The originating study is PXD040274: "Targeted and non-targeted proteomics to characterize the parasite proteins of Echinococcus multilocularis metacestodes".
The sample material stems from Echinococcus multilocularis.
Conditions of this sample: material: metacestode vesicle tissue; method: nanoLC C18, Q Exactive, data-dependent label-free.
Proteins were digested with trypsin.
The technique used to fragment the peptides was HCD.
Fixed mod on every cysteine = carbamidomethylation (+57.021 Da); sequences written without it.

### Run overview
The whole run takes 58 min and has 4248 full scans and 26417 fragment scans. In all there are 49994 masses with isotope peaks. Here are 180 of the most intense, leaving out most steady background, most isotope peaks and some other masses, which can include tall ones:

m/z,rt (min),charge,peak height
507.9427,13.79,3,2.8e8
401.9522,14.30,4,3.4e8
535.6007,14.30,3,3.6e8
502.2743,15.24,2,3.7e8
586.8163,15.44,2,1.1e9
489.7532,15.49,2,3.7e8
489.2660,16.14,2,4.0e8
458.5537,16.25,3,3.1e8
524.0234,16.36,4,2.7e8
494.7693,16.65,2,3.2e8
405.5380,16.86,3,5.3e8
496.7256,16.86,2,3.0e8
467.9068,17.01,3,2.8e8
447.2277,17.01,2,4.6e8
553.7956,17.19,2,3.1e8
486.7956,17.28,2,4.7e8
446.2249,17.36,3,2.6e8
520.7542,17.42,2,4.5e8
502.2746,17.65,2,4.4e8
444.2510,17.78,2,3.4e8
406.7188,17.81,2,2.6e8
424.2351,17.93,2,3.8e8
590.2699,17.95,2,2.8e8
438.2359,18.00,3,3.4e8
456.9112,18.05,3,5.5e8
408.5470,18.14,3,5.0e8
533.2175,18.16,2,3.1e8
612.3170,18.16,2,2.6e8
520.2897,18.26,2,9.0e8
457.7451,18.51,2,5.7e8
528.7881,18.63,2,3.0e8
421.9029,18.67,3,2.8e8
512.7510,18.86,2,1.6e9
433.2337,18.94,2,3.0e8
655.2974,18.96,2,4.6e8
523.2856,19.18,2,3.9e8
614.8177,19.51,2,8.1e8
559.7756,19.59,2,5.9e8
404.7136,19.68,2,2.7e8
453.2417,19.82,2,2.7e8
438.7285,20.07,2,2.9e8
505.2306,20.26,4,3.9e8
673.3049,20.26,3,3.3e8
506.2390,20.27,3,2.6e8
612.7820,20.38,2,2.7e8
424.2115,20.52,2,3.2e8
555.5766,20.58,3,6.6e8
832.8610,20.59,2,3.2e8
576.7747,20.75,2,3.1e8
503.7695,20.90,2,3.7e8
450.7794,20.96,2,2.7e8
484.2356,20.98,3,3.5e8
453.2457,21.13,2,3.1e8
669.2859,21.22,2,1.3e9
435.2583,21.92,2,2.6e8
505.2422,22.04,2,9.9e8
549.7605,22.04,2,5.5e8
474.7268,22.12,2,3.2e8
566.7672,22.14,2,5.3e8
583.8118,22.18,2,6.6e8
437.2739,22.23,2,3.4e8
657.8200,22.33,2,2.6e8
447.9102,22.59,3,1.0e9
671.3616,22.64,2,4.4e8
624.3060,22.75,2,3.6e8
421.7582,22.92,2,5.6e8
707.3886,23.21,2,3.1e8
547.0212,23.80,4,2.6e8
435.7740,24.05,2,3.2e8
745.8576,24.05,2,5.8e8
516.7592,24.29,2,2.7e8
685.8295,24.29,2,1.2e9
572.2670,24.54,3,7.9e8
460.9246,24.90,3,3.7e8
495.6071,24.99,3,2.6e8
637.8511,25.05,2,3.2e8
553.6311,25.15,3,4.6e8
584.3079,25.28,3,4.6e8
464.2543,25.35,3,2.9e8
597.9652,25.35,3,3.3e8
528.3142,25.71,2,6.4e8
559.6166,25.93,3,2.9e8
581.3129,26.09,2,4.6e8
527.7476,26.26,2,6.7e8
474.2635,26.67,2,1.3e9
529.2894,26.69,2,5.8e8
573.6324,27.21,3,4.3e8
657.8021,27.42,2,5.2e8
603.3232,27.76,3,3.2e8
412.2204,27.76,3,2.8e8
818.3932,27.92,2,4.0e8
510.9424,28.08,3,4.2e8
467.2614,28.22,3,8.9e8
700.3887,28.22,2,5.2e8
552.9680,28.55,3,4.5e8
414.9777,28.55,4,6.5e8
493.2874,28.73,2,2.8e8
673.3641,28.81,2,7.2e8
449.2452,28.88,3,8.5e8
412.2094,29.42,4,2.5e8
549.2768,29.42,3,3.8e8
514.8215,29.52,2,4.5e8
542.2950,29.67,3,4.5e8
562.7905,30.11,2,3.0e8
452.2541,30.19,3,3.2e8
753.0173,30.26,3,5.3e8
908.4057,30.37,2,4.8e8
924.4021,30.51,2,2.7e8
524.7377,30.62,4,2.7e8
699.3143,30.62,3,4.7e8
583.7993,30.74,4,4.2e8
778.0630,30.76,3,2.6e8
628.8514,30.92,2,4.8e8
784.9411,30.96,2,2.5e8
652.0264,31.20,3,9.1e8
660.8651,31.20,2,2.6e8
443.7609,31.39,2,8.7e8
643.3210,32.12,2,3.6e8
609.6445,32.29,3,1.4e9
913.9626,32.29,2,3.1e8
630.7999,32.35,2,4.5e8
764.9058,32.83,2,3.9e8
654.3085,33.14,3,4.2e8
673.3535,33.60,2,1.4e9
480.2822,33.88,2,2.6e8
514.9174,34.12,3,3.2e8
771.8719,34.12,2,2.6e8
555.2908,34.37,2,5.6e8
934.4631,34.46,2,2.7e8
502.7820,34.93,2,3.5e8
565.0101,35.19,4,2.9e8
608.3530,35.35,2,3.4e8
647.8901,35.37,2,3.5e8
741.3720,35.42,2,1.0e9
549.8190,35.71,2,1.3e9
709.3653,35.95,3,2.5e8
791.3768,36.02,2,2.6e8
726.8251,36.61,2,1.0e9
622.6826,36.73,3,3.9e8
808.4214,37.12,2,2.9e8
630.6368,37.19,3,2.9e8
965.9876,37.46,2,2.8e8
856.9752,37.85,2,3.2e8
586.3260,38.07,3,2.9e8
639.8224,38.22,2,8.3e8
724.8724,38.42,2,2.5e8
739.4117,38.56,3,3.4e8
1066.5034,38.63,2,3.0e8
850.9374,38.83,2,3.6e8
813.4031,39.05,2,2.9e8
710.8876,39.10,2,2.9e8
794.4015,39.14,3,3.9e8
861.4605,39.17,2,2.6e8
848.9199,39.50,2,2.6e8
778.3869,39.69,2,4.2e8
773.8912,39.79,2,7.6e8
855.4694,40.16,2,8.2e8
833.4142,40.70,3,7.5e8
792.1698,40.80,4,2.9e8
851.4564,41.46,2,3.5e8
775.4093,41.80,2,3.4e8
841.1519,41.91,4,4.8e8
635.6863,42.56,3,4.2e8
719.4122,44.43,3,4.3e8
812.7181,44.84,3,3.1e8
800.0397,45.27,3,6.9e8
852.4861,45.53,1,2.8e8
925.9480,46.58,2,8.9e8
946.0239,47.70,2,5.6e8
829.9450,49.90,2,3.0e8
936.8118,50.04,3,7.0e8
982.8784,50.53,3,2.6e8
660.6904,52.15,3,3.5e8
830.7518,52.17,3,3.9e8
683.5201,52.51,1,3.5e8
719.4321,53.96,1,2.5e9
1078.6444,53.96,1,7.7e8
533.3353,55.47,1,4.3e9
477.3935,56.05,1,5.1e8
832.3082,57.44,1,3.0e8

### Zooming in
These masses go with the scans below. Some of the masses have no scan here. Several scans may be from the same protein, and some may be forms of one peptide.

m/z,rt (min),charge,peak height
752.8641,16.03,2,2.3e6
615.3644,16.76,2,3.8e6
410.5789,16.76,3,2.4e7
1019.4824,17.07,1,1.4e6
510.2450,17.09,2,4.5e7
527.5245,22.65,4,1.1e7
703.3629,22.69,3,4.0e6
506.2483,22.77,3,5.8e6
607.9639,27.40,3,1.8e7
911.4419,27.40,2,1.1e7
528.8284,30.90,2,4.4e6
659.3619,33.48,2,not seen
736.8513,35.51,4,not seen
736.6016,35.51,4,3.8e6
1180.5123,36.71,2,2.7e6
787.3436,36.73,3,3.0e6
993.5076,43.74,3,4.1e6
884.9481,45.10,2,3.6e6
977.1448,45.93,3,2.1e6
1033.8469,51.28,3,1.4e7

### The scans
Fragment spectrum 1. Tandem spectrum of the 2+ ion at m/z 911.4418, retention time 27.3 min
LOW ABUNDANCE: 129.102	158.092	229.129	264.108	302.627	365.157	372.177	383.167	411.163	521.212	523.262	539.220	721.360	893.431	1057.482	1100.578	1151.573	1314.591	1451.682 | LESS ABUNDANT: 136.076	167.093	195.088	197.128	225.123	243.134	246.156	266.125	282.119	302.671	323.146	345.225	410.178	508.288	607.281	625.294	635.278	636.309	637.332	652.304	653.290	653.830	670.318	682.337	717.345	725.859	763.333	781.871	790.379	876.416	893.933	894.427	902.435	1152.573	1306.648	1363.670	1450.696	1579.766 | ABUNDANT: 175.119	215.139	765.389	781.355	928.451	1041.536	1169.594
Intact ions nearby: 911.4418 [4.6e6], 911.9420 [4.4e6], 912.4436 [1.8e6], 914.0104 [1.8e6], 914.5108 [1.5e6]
Rank 1: EIESGHQIYQEYVAR (very strong, 99%)
Protein: Glucosidase 2 subunit beta (EmuJ_000532800, A0A068Y6W2)
Fragment annotation:
928.451  y7
1169.594  y9
1041.536  y8
215.139  a2
781.355  b7
175.119  y1
765.389  y6
902.435  precursor-H2O^2+
508.288  y4
763.333  b7-H2O
653.830  y10^2+
625.294  a6
894.427  b8
653.290  b6
1152.573  y9-NH3
637.332  y5
725.859  y12^2+
1450.696  y12
1363.670  y11
246.156  y2
243.134  b2
410.178  internal SGHQ
635.278  b6-H2O
136.076  immonium Y
225.123  b2-H2O
345.225  y3
266.125  internal HQ
1306.648  y10
781.871  y13-NH3^2+
790.379  y13^2+
1579.766  y13
195.088  internal GH
717.345  y12-NH3^2+
682.337  y11^2+
876.416  b8-H2O
323.146  internal GHQ
167.093  internal GH-CO
282.119  internal SGH
1314.591  b11
411.163  internal ESGH
229.129  y2-NH3
1057.482  b9
158.092  y1-NH3
1151.573  y9-H2O
264.108  internal SGH-H2O
372.177  b3

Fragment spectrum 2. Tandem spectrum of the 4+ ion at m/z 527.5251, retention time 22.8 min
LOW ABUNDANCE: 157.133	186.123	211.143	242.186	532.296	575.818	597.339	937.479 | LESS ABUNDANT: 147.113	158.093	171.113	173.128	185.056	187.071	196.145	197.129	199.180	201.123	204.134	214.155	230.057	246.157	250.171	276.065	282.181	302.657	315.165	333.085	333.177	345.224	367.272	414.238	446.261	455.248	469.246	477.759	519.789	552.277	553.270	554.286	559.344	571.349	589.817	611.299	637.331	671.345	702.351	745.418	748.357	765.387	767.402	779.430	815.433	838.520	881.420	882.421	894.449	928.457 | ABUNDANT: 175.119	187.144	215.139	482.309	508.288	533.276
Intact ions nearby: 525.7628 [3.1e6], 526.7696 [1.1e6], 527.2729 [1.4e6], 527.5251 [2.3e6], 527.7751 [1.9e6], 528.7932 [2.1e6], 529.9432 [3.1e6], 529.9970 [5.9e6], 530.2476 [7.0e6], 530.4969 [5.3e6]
Rank 1: RKEIESGHQIYQEYVAR with an M+1 precursor (very strong, 99%)
Protein: Glucosidase 2 subunit beta (EmuJ_000532800, A0A068Y6W2)
Fragment annotation:
175.119  y1
533.276  b9^2+
508.288  y4
345.224  y3
637.331  y5
469.246  b8^2+
589.817  b10^2+
246.157  y2
765.387  y6
748.357  y6-NH3
928.457  y7
671.345  b11^2+
881.420  b14^2+
158.093  y1-NH3
937.479  b8

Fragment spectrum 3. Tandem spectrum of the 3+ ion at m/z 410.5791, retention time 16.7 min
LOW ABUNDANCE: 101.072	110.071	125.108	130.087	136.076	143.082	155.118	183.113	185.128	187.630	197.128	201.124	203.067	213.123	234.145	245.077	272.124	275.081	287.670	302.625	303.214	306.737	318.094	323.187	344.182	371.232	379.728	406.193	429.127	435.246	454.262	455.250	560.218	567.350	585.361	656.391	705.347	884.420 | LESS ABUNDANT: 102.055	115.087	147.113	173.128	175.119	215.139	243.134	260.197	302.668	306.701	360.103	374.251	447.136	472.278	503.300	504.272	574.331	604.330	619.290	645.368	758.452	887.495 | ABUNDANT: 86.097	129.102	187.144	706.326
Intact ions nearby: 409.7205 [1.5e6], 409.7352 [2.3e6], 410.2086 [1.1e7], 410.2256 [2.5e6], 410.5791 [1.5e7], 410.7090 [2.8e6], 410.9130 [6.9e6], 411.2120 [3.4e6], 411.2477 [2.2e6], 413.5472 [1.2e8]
Rank 1: KTIELAAEAKR (very strong, 99%)
Protein: Glucosidase 2 subunit beta (EmuJ_000532800, A0A068Y6W2)
Fragment annotation:
86.097  immonium L/I
187.144  internal TI-CO
574.331  y5
175.119  y1
645.368  y6
374.251  y3
215.139  internal TI
887.495  y8
102.055  immonium E
758.452  y7
243.134  internal IE
115.087  internal AA-CO
472.278  b4
585.361  b5
272.124  internal AAE
287.670  y5^2+
344.182  internal TIE
197.128  internal TI-H2O
187.630  y3^2+
454.262  b4-H2O
303.214  y2
567.350  b5-H2O
379.728  y7^2+
143.082  internal AA
435.246  y8-H2O^2+
213.123  b2-NH3
323.187  y6^2+
455.250  b4-NH3
185.128  internal LA

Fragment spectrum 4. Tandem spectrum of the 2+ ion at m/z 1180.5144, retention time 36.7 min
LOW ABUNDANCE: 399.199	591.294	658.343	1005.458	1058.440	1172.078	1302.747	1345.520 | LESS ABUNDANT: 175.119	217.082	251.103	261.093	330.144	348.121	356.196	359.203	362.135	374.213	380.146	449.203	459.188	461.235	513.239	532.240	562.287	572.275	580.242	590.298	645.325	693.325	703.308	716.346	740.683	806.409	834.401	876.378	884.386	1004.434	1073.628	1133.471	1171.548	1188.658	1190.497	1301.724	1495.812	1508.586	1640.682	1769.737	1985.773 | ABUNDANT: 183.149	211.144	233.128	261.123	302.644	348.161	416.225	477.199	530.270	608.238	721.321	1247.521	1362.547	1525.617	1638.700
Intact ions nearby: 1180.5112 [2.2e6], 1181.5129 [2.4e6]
Rank 1: LPYSEMLYDGGEQCWNGPSR with an M+1 precursor (very strong, 99%)
Protein: Glucosidase 2 subunit beta (EmuJ_000532800, A0A068Y6W2)
Fragment annotation:
1247.521  y11
1525.617  y13
1362.547  y12
233.128  internal PY-CO
477.199  internal PYSE
416.225  y4
211.144  b2
721.321  b6
261.123  internal PY
183.149  a2
608.238  internal PYSEM
1638.700  y14
530.270  y5
693.325  a6
716.346  y6
175.119  y1
1004.434  y8
876.378  y7
359.203  y3
374.213  b3
572.275  b5-H2O
806.409  a7
1769.737  y15
1190.497  y10
217.082  internal SE
348.121  internal SEM
461.235  b4
380.146  internal YSE
251.103  internal YS
513.239  y5-NH3
703.308  b6-H2O
834.401  b7
1133.471  y9
356.196  b3-H2O
449.203  internal LYDG
1508.586  y13-NH3
362.135  internal YSE-H2O
399.199  y4-NH3
1345.520  y12-NH3

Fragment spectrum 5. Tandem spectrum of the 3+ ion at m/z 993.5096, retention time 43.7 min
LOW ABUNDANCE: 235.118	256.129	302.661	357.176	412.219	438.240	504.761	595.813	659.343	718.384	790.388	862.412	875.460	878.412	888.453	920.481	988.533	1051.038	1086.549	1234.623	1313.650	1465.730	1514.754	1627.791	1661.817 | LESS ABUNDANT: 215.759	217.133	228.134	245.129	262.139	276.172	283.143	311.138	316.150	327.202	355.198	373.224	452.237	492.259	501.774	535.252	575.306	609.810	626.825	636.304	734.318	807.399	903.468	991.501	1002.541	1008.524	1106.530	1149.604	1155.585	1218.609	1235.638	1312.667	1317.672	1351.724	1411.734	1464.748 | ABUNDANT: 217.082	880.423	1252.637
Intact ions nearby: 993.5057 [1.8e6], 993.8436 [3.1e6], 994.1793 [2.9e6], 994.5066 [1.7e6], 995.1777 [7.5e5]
Rank 1: SEVPTGVHPSNIVFYVPFKPFTCLDK (very strong, 99%)
Protein: Glucosidase 2 subunit beta (EmuJ_000532800, A0A068Y6W2)
Fragment annotation:
1252.637  y10
880.423  y7
217.082  b2
626.825  y10^2+
217.133  internal PF-CO
903.468  b17-H2O^2+
245.129  internal PF
373.224  internal PFK
1008.524  y8
1317.672  b13
316.150  b3
1218.609  b12
807.399  b8
492.259  internal PTGVH
734.318  internal PFTCLD
1464.748  b14
1155.585  y9
1351.724  y11
276.172  internal FK
327.202  internal NIV
609.810  b12^2+
283.143  internal FY-CO
355.198  internal VPTG
262.139  y2
535.252  y4
311.138  internal FY
636.304  y5
228.134  internal NI
412.219  internal PSNI
862.412  y7-H2O
1234.623  y10-H2O
1514.754  y12
235.118  internal HP
504.761  y8^2+
1627.791  b15
659.343  b13^2+
256.129  internal PTG
1661.817  y13
1086.549  y18^2+

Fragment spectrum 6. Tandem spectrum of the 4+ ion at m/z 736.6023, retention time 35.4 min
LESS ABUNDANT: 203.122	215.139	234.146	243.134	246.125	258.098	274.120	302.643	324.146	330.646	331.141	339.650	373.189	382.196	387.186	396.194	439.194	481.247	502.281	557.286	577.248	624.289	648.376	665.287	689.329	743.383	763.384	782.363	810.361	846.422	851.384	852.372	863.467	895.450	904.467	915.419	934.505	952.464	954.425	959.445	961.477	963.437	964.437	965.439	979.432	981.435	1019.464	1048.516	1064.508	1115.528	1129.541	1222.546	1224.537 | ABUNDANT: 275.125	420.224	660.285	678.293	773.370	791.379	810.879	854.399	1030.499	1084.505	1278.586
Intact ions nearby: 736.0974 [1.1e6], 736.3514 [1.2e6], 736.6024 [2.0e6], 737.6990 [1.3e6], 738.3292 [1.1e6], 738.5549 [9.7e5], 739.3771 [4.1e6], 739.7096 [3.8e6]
Rank 1: HHSTGGTLLGSWSGWVGHPEDSVHWSK with an M+2 precursor (very strong, 99%)
Protein: Glucosidase 2 subunit beta (EmuJ_000532800, A0A068Y6W2)
Fragment annotation:
791.379  b8
1084.505  y9
660.285  b7-H2O
678.293  b7
275.125  b2
773.370  b8-H2O
854.399  y15^2+
1278.586  y11
420.224  y3
1030.499  b11-H2O
810.879  y14^2+
330.646  b7-H2O^2+
396.194  b8^2+
1019.464  y18^2+
387.186  b8-H2O^2+
557.286  y4
339.650  b7^2+
331.141  internal GSW
782.363  y13^2+
904.467  b9
234.146  y2
246.125  internal SW-CO
665.287  internal PEDSVH
215.139  internal TL
743.383  y6
481.247  b10^2+
274.120  internal SW
1048.516  b11
763.384  a8
439.194  internal DSVH
961.477  b10
577.248  b6
689.329  y12^2+
324.146  internal HW

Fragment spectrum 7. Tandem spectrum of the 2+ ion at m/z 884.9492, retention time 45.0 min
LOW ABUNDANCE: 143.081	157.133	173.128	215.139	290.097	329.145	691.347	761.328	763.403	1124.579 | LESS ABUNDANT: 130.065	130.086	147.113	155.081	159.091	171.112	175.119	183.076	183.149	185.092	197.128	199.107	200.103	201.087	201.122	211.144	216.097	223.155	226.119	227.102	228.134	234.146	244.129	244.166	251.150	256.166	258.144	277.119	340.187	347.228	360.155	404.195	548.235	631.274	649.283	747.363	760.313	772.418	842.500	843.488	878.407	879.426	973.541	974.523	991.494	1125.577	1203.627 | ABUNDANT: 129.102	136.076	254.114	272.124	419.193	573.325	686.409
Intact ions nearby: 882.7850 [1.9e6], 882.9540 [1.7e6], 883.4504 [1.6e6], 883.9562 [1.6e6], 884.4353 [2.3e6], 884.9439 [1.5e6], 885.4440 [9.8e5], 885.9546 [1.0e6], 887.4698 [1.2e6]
Rank 1: unidentified

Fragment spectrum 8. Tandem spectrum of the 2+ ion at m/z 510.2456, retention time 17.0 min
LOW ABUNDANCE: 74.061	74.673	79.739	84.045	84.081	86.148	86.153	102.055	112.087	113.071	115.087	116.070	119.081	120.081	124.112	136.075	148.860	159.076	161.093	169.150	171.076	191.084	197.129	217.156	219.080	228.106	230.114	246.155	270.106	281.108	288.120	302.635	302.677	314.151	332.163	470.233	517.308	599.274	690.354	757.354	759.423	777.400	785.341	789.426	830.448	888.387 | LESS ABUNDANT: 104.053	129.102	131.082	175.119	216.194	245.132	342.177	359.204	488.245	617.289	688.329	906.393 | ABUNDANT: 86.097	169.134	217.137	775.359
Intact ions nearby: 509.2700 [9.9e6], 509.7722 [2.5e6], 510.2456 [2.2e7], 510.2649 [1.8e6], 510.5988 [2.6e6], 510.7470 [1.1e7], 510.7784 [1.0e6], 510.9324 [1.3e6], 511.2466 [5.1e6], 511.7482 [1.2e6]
Rank 1: LMSAEEPSR (very strong, 99%)
Protein: Glucosidase 2 subunit beta (EmuJ_000532800, A0A068Y6W2)
Fragment annotation:
775.359  y7
217.137  a2
86.097  immonium L/I
359.204  y3
488.245  y4
617.289  y5
342.177  y3-NH3
104.053  immonium M
688.329  y6
245.132  b2
906.393  y8
175.119  y1
131.082  internal SA-CO
159.076  internal SA
888.387  y8-H2O
288.120  internal SAE
191.084  internal MS-CO
84.045  immonium E-H2O
314.151  b3-H2O
219.080  internal MS
112.087  immonium R-NH3
332.163  b3
599.274  y5-H2O
102.055  immonium E
270.106  internal SAE-H2O
470.233  y4-H2O

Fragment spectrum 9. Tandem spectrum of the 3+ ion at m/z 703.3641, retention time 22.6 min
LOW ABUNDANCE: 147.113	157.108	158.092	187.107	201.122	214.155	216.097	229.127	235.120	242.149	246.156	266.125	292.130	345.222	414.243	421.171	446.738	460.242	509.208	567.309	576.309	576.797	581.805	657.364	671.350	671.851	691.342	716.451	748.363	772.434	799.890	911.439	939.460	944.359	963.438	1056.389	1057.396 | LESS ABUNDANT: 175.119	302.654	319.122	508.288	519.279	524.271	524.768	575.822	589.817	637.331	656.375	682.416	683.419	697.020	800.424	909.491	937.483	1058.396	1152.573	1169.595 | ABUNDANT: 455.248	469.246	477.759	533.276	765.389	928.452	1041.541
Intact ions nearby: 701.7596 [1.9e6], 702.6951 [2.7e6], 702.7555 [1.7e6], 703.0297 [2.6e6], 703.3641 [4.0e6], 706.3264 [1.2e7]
Rank 1: RKEIESGHQIYQEYVAR with an M+2 precursor (very strong, 99%)
Protein: Glucosidase 2 subunit beta (EmuJ_000532800, A0A068Y6W2)
Fragment annotation:
928.452  y7
533.276  b9^2+
1041.541  y8
469.246  b8^2+
765.389  y6
175.119  y1
800.424  b7
937.483  b8
1169.595  y9
637.331  y5
508.288  y4
589.817  b10^2+
656.375  b5
524.768  b9-NH3^2+
909.491  a8
697.020  precursor-NH3^3+
1152.573  y9-NH3
524.271  b9-H2O^2+
772.434  a7
748.363  y6-NH3
214.155  internal QI-CO
157.108  y1-H2O
246.156  y2
460.242  b8-H2O^2+
911.439  y15^2+
266.125  internal HQ
671.851  b11^2+ isotope
671.350  b11^2+
421.171  internal YQE
292.130  internal YQ
345.222  y3
158.092  y1-NH3
242.149  internal QI
229.127  y2-NH3
414.243  b3

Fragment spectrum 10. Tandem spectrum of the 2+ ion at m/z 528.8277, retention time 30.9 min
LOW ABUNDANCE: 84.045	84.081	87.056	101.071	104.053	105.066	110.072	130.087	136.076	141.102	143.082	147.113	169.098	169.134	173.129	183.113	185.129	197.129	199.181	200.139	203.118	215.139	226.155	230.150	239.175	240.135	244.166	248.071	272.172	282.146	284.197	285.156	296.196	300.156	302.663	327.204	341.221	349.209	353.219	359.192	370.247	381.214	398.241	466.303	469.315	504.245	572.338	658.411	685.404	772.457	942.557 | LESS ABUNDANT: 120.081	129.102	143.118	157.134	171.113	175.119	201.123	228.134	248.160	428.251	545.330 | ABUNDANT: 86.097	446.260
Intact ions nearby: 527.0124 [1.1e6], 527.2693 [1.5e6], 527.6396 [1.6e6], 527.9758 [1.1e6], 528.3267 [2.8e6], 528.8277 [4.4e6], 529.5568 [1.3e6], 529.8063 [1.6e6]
Rank 1: LGLNIVPTTK with an M+1 precursor (very strong, 99%)
Protein: Phosphatidylinositol 4-kinase type 2 (EmuJ_000947500, A0A068YHU8)
Fragment annotation:
86.097  immonium L/I
446.260  y4
545.330  y5
129.102  y1-H2O
228.134  internal LN
171.113  b2
428.251  y4-H2O
248.160  y2
143.118  a2
772.457  y7
84.081  immonium K-NH3
398.241  b4
200.139  internal LN-CO
285.156  internal GLN
300.156  internal PTT
658.411  y6
147.113  y1
169.134  internal VP-CO
87.056  immonium N
197.129  internal VP
130.087  y1-NH3
282.146  internal PTT-H2O
349.209  y3
942.557  y9
230.150  y2-H2O
381.214  b4-NH3
370.247  a4
327.204  internal NIV
284.197  b3

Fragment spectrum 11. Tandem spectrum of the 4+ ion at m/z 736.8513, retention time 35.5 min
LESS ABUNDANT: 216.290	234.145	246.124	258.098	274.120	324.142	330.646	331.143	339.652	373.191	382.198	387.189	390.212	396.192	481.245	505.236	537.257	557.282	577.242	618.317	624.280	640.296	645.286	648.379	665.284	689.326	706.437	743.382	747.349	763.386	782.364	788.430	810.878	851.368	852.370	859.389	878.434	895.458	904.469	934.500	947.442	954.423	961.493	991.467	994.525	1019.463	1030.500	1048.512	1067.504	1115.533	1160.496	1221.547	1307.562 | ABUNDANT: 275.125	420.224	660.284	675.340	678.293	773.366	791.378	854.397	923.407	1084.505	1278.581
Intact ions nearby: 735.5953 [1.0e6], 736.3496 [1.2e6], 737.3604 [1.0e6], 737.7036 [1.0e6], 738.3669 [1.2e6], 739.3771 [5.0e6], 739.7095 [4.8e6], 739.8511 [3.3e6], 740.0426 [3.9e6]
Rank 1: HHSTGGTLLGSWSGWVGHPEDSVHWSK with an M+3 precursor (very strong, 99%)
Protein: Glucosidase 2 subunit beta (EmuJ_000532800, A0A068Y6W2)
Fragment annotation:
1084.505  y9
791.378  b8
678.293  b7
660.284  b7-H2O
275.125  b2
420.224  y3
773.366  b8-H2O
854.397  y15^2+
1278.581  y11
330.646  b7-H2O^2+
557.282  y4
782.364  y13^2+
1019.463  y18^2+
1030.500  b11-H2O
396.192  b8^2+
339.652  b7^2+
810.878  y14^2+
763.386  a8
387.189  b8-H2O^2+
246.124  internal SW-CO
234.145  y2
743.382  y6
904.469  b9
274.120  internal SW
1067.504  y19-NH3^2+
689.326  y12^2+
481.245  b10^2+
1048.512  b11
577.242  b6
665.284  internal PEDSVH
324.142  internal HW
1221.547  y10
961.493  b10
947.442  y16^2+

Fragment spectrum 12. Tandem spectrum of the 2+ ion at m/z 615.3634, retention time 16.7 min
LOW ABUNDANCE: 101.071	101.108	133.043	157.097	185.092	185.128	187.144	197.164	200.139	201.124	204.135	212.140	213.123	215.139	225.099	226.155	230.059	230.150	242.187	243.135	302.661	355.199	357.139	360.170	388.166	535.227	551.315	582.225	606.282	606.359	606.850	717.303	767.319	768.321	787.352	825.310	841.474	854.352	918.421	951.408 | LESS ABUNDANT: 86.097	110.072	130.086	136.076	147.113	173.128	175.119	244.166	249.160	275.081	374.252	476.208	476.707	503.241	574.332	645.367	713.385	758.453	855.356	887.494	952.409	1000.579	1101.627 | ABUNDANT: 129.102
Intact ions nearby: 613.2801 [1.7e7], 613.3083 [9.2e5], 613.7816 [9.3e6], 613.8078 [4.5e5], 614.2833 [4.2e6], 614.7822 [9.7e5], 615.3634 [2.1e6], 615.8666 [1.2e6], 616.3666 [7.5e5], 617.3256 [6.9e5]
The same neutral mass as scan 3, in a different charge state and at about the same time. Recurring here: that scan's y1, y3, y5, y6, y7 and y8.
Rank 1: KTIELAAEAKR (very strong, 99%)
Protein: Glucosidase 2 subunit beta (EmuJ_000532800, A0A068Y6W2)
Fragment annotation:
887.494  y8
1000.579  y9
758.453  y7
645.367  y6
175.119  y1
86.097  immonium L/I
1101.627  y10
574.332  y5
374.252  y3
101.108  a1
230.150  b2
212.140  b2-H2O
606.850  precursor-NH3^2+
213.123  b2-NH3
551.315  y10^2+
606.359  precursor-H2O^2+

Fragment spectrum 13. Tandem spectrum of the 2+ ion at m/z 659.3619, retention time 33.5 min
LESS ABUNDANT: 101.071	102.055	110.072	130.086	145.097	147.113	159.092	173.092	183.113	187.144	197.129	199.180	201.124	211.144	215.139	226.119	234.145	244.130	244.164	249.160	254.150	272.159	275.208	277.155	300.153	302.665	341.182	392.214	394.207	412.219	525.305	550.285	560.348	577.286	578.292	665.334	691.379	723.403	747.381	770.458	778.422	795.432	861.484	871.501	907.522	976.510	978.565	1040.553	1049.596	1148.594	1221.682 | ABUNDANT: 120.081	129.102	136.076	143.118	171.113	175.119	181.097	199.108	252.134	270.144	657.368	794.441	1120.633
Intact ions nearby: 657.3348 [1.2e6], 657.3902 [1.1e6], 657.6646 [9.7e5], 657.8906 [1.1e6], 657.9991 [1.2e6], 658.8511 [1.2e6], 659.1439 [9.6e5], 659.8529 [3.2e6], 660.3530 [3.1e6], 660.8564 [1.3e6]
Rank 1: LGEFTIPVAQSR (strong, 90%)
Protein: Uncharacterized protein (EmuJ_000966400, A0A068YI54)
Fragment annotation:
171.113  b2
657.368  y6
143.118  a2
120.081  immonium F
175.119  y1
102.055  immonium E
871.501  y8
272.159  a3
300.153  b3
770.458  y7
101.071  immonium Q

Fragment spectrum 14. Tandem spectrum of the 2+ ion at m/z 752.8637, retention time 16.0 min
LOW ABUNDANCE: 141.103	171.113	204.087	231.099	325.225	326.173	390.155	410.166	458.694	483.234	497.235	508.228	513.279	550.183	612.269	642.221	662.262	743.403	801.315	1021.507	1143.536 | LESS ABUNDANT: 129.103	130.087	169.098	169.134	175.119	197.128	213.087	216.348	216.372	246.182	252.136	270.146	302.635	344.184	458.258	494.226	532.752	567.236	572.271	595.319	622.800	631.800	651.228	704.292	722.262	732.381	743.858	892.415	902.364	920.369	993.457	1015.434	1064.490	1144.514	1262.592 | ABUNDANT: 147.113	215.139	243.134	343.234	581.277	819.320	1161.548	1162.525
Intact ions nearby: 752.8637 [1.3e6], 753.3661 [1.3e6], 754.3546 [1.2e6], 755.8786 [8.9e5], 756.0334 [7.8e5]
Rank 1: LETPATCHHDPVK (very strong, 99%)
Protein: Glucosidase 2 subunit beta (EmuJ_000532800, A0A068Y6W2)
Fragment annotation:
243.134  b2
343.234  y3
581.277  y10^2+
1161.548  y10
215.139  a2
147.113  y1
631.800  y11^2+
129.103  y1-H2O
993.457  y8
169.134  internal PV-CO
595.319  y5
197.128  internal PV
344.184  b3
732.381  y6
130.087  y1-NH3
572.271  y10-H2O^2+
1064.490  y9
743.858  precursor-H2O^2+
458.258  y4
892.415  y7
567.236  internal PATCH
1262.592  y11
704.292  internal PATCHH
213.087  internal DP
532.752  y9^2+
246.182  y2
252.136  internal TPA-H2O
169.098  internal PA
270.146  internal TPA
622.800  y11-H2O^2+
1144.514  y10-NH3
326.173  b3-H2O
390.155  internal HHD
231.099  internal ET
497.235  y8^2+
1143.536  y10-H2O
325.225  y3-H2O
141.103  internal PA-CO
550.183  internal CHHD

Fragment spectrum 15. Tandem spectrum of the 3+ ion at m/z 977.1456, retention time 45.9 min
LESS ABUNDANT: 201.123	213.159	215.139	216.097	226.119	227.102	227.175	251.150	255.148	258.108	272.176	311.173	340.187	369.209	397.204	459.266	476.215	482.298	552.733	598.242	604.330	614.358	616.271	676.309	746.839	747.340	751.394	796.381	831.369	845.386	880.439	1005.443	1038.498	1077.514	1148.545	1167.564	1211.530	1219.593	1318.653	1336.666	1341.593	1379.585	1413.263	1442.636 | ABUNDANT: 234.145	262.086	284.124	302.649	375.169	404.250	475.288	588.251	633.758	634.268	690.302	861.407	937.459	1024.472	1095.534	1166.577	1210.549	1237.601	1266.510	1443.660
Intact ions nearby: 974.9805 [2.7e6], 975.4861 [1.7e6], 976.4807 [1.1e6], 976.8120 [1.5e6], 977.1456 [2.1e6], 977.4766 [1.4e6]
Rank 1: no reliable match

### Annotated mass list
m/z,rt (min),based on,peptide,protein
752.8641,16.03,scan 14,LETPATCHHDPVK,Glucosidase 2 subunit beta (A0A068Y6W2)
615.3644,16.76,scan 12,KTIELAAEAKR,Glucosidase 2 subunit beta (A0A068Y6W2)
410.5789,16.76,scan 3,KTIELAAEAKR,Glucosidase 2 subunit beta (A0A068Y6W2)
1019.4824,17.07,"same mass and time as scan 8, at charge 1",LMSAEEPSR,Glucosidase 2 subunit beta (A0A068Y6W2)
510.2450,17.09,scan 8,LMSAEEPSR,Glucosidase 2 subunit beta (A0A068Y6W2)
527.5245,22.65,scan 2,RKEIESGHQIYQEYVAR with an M+1 precursor,Glucosidase 2 subunit beta (A0A068Y6W2)
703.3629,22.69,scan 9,RKEIESGHQIYQEYVAR with an M+2 precursor,Glucosidase 2 subunit beta (A0A068Y6W2)
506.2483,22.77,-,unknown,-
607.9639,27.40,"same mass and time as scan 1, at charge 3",EIESGHQIYQEYVAR,Glucosidase 2 subunit beta (A0A068Y6W2)
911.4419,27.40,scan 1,EIESGHQIYQEYVAR,Glucosidase 2 subunit beta (A0A068Y6W2)
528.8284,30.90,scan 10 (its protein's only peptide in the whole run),LGLNIVPTTK with an M+1 precursor,Phosphatidylinositol 4-kinase type 2 (A0A068YHU8) (rests on one peptide)
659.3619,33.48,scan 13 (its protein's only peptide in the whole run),LGEFTIPVAQSR,Uncharacterized protein (A0A068YI54) (rests on one peptide)
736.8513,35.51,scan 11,HHSTGGTLLGSWSGWVGHPEDSVHWSK with an M+3 precursor,Glucosidase 2 subunit beta (A0A068Y6W2)
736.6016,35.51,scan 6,HHSTGGTLLGSWSGWVGHPEDSVHWSK with an M+2 precursor,Glucosidase 2 subunit beta (A0A068Y6W2)
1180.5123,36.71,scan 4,LPYSEMLYDGGEQCWNGPSR with an M+1 precursor,Glucosidase 2 subunit beta (A0A068Y6W2)
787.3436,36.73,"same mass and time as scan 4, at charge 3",LPYSEMLYDGGEQCWNGPSR with an M+1 precursor,Glucosidase 2 subunit beta (A0A068Y6W2)
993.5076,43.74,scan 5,SEVPTGVHPSNIVFYVPFKPFTCLDK,Glucosidase 2 subunit beta (A0A068Y6W2)
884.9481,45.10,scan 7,unknown,-
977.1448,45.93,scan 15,unknown,-
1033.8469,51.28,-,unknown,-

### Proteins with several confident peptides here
- Scans 1, 2, 3, 4, 5, 6, 8, 9, 11, 12 and 14: 8 peptides of Glucosidase 2 subunit beta (EmuJ_000532800, A0A068Y6W2). These scans cover residues 31-56, 145-172, 325-351, 358-377, 391-399 and 406-418 of its 426 residues.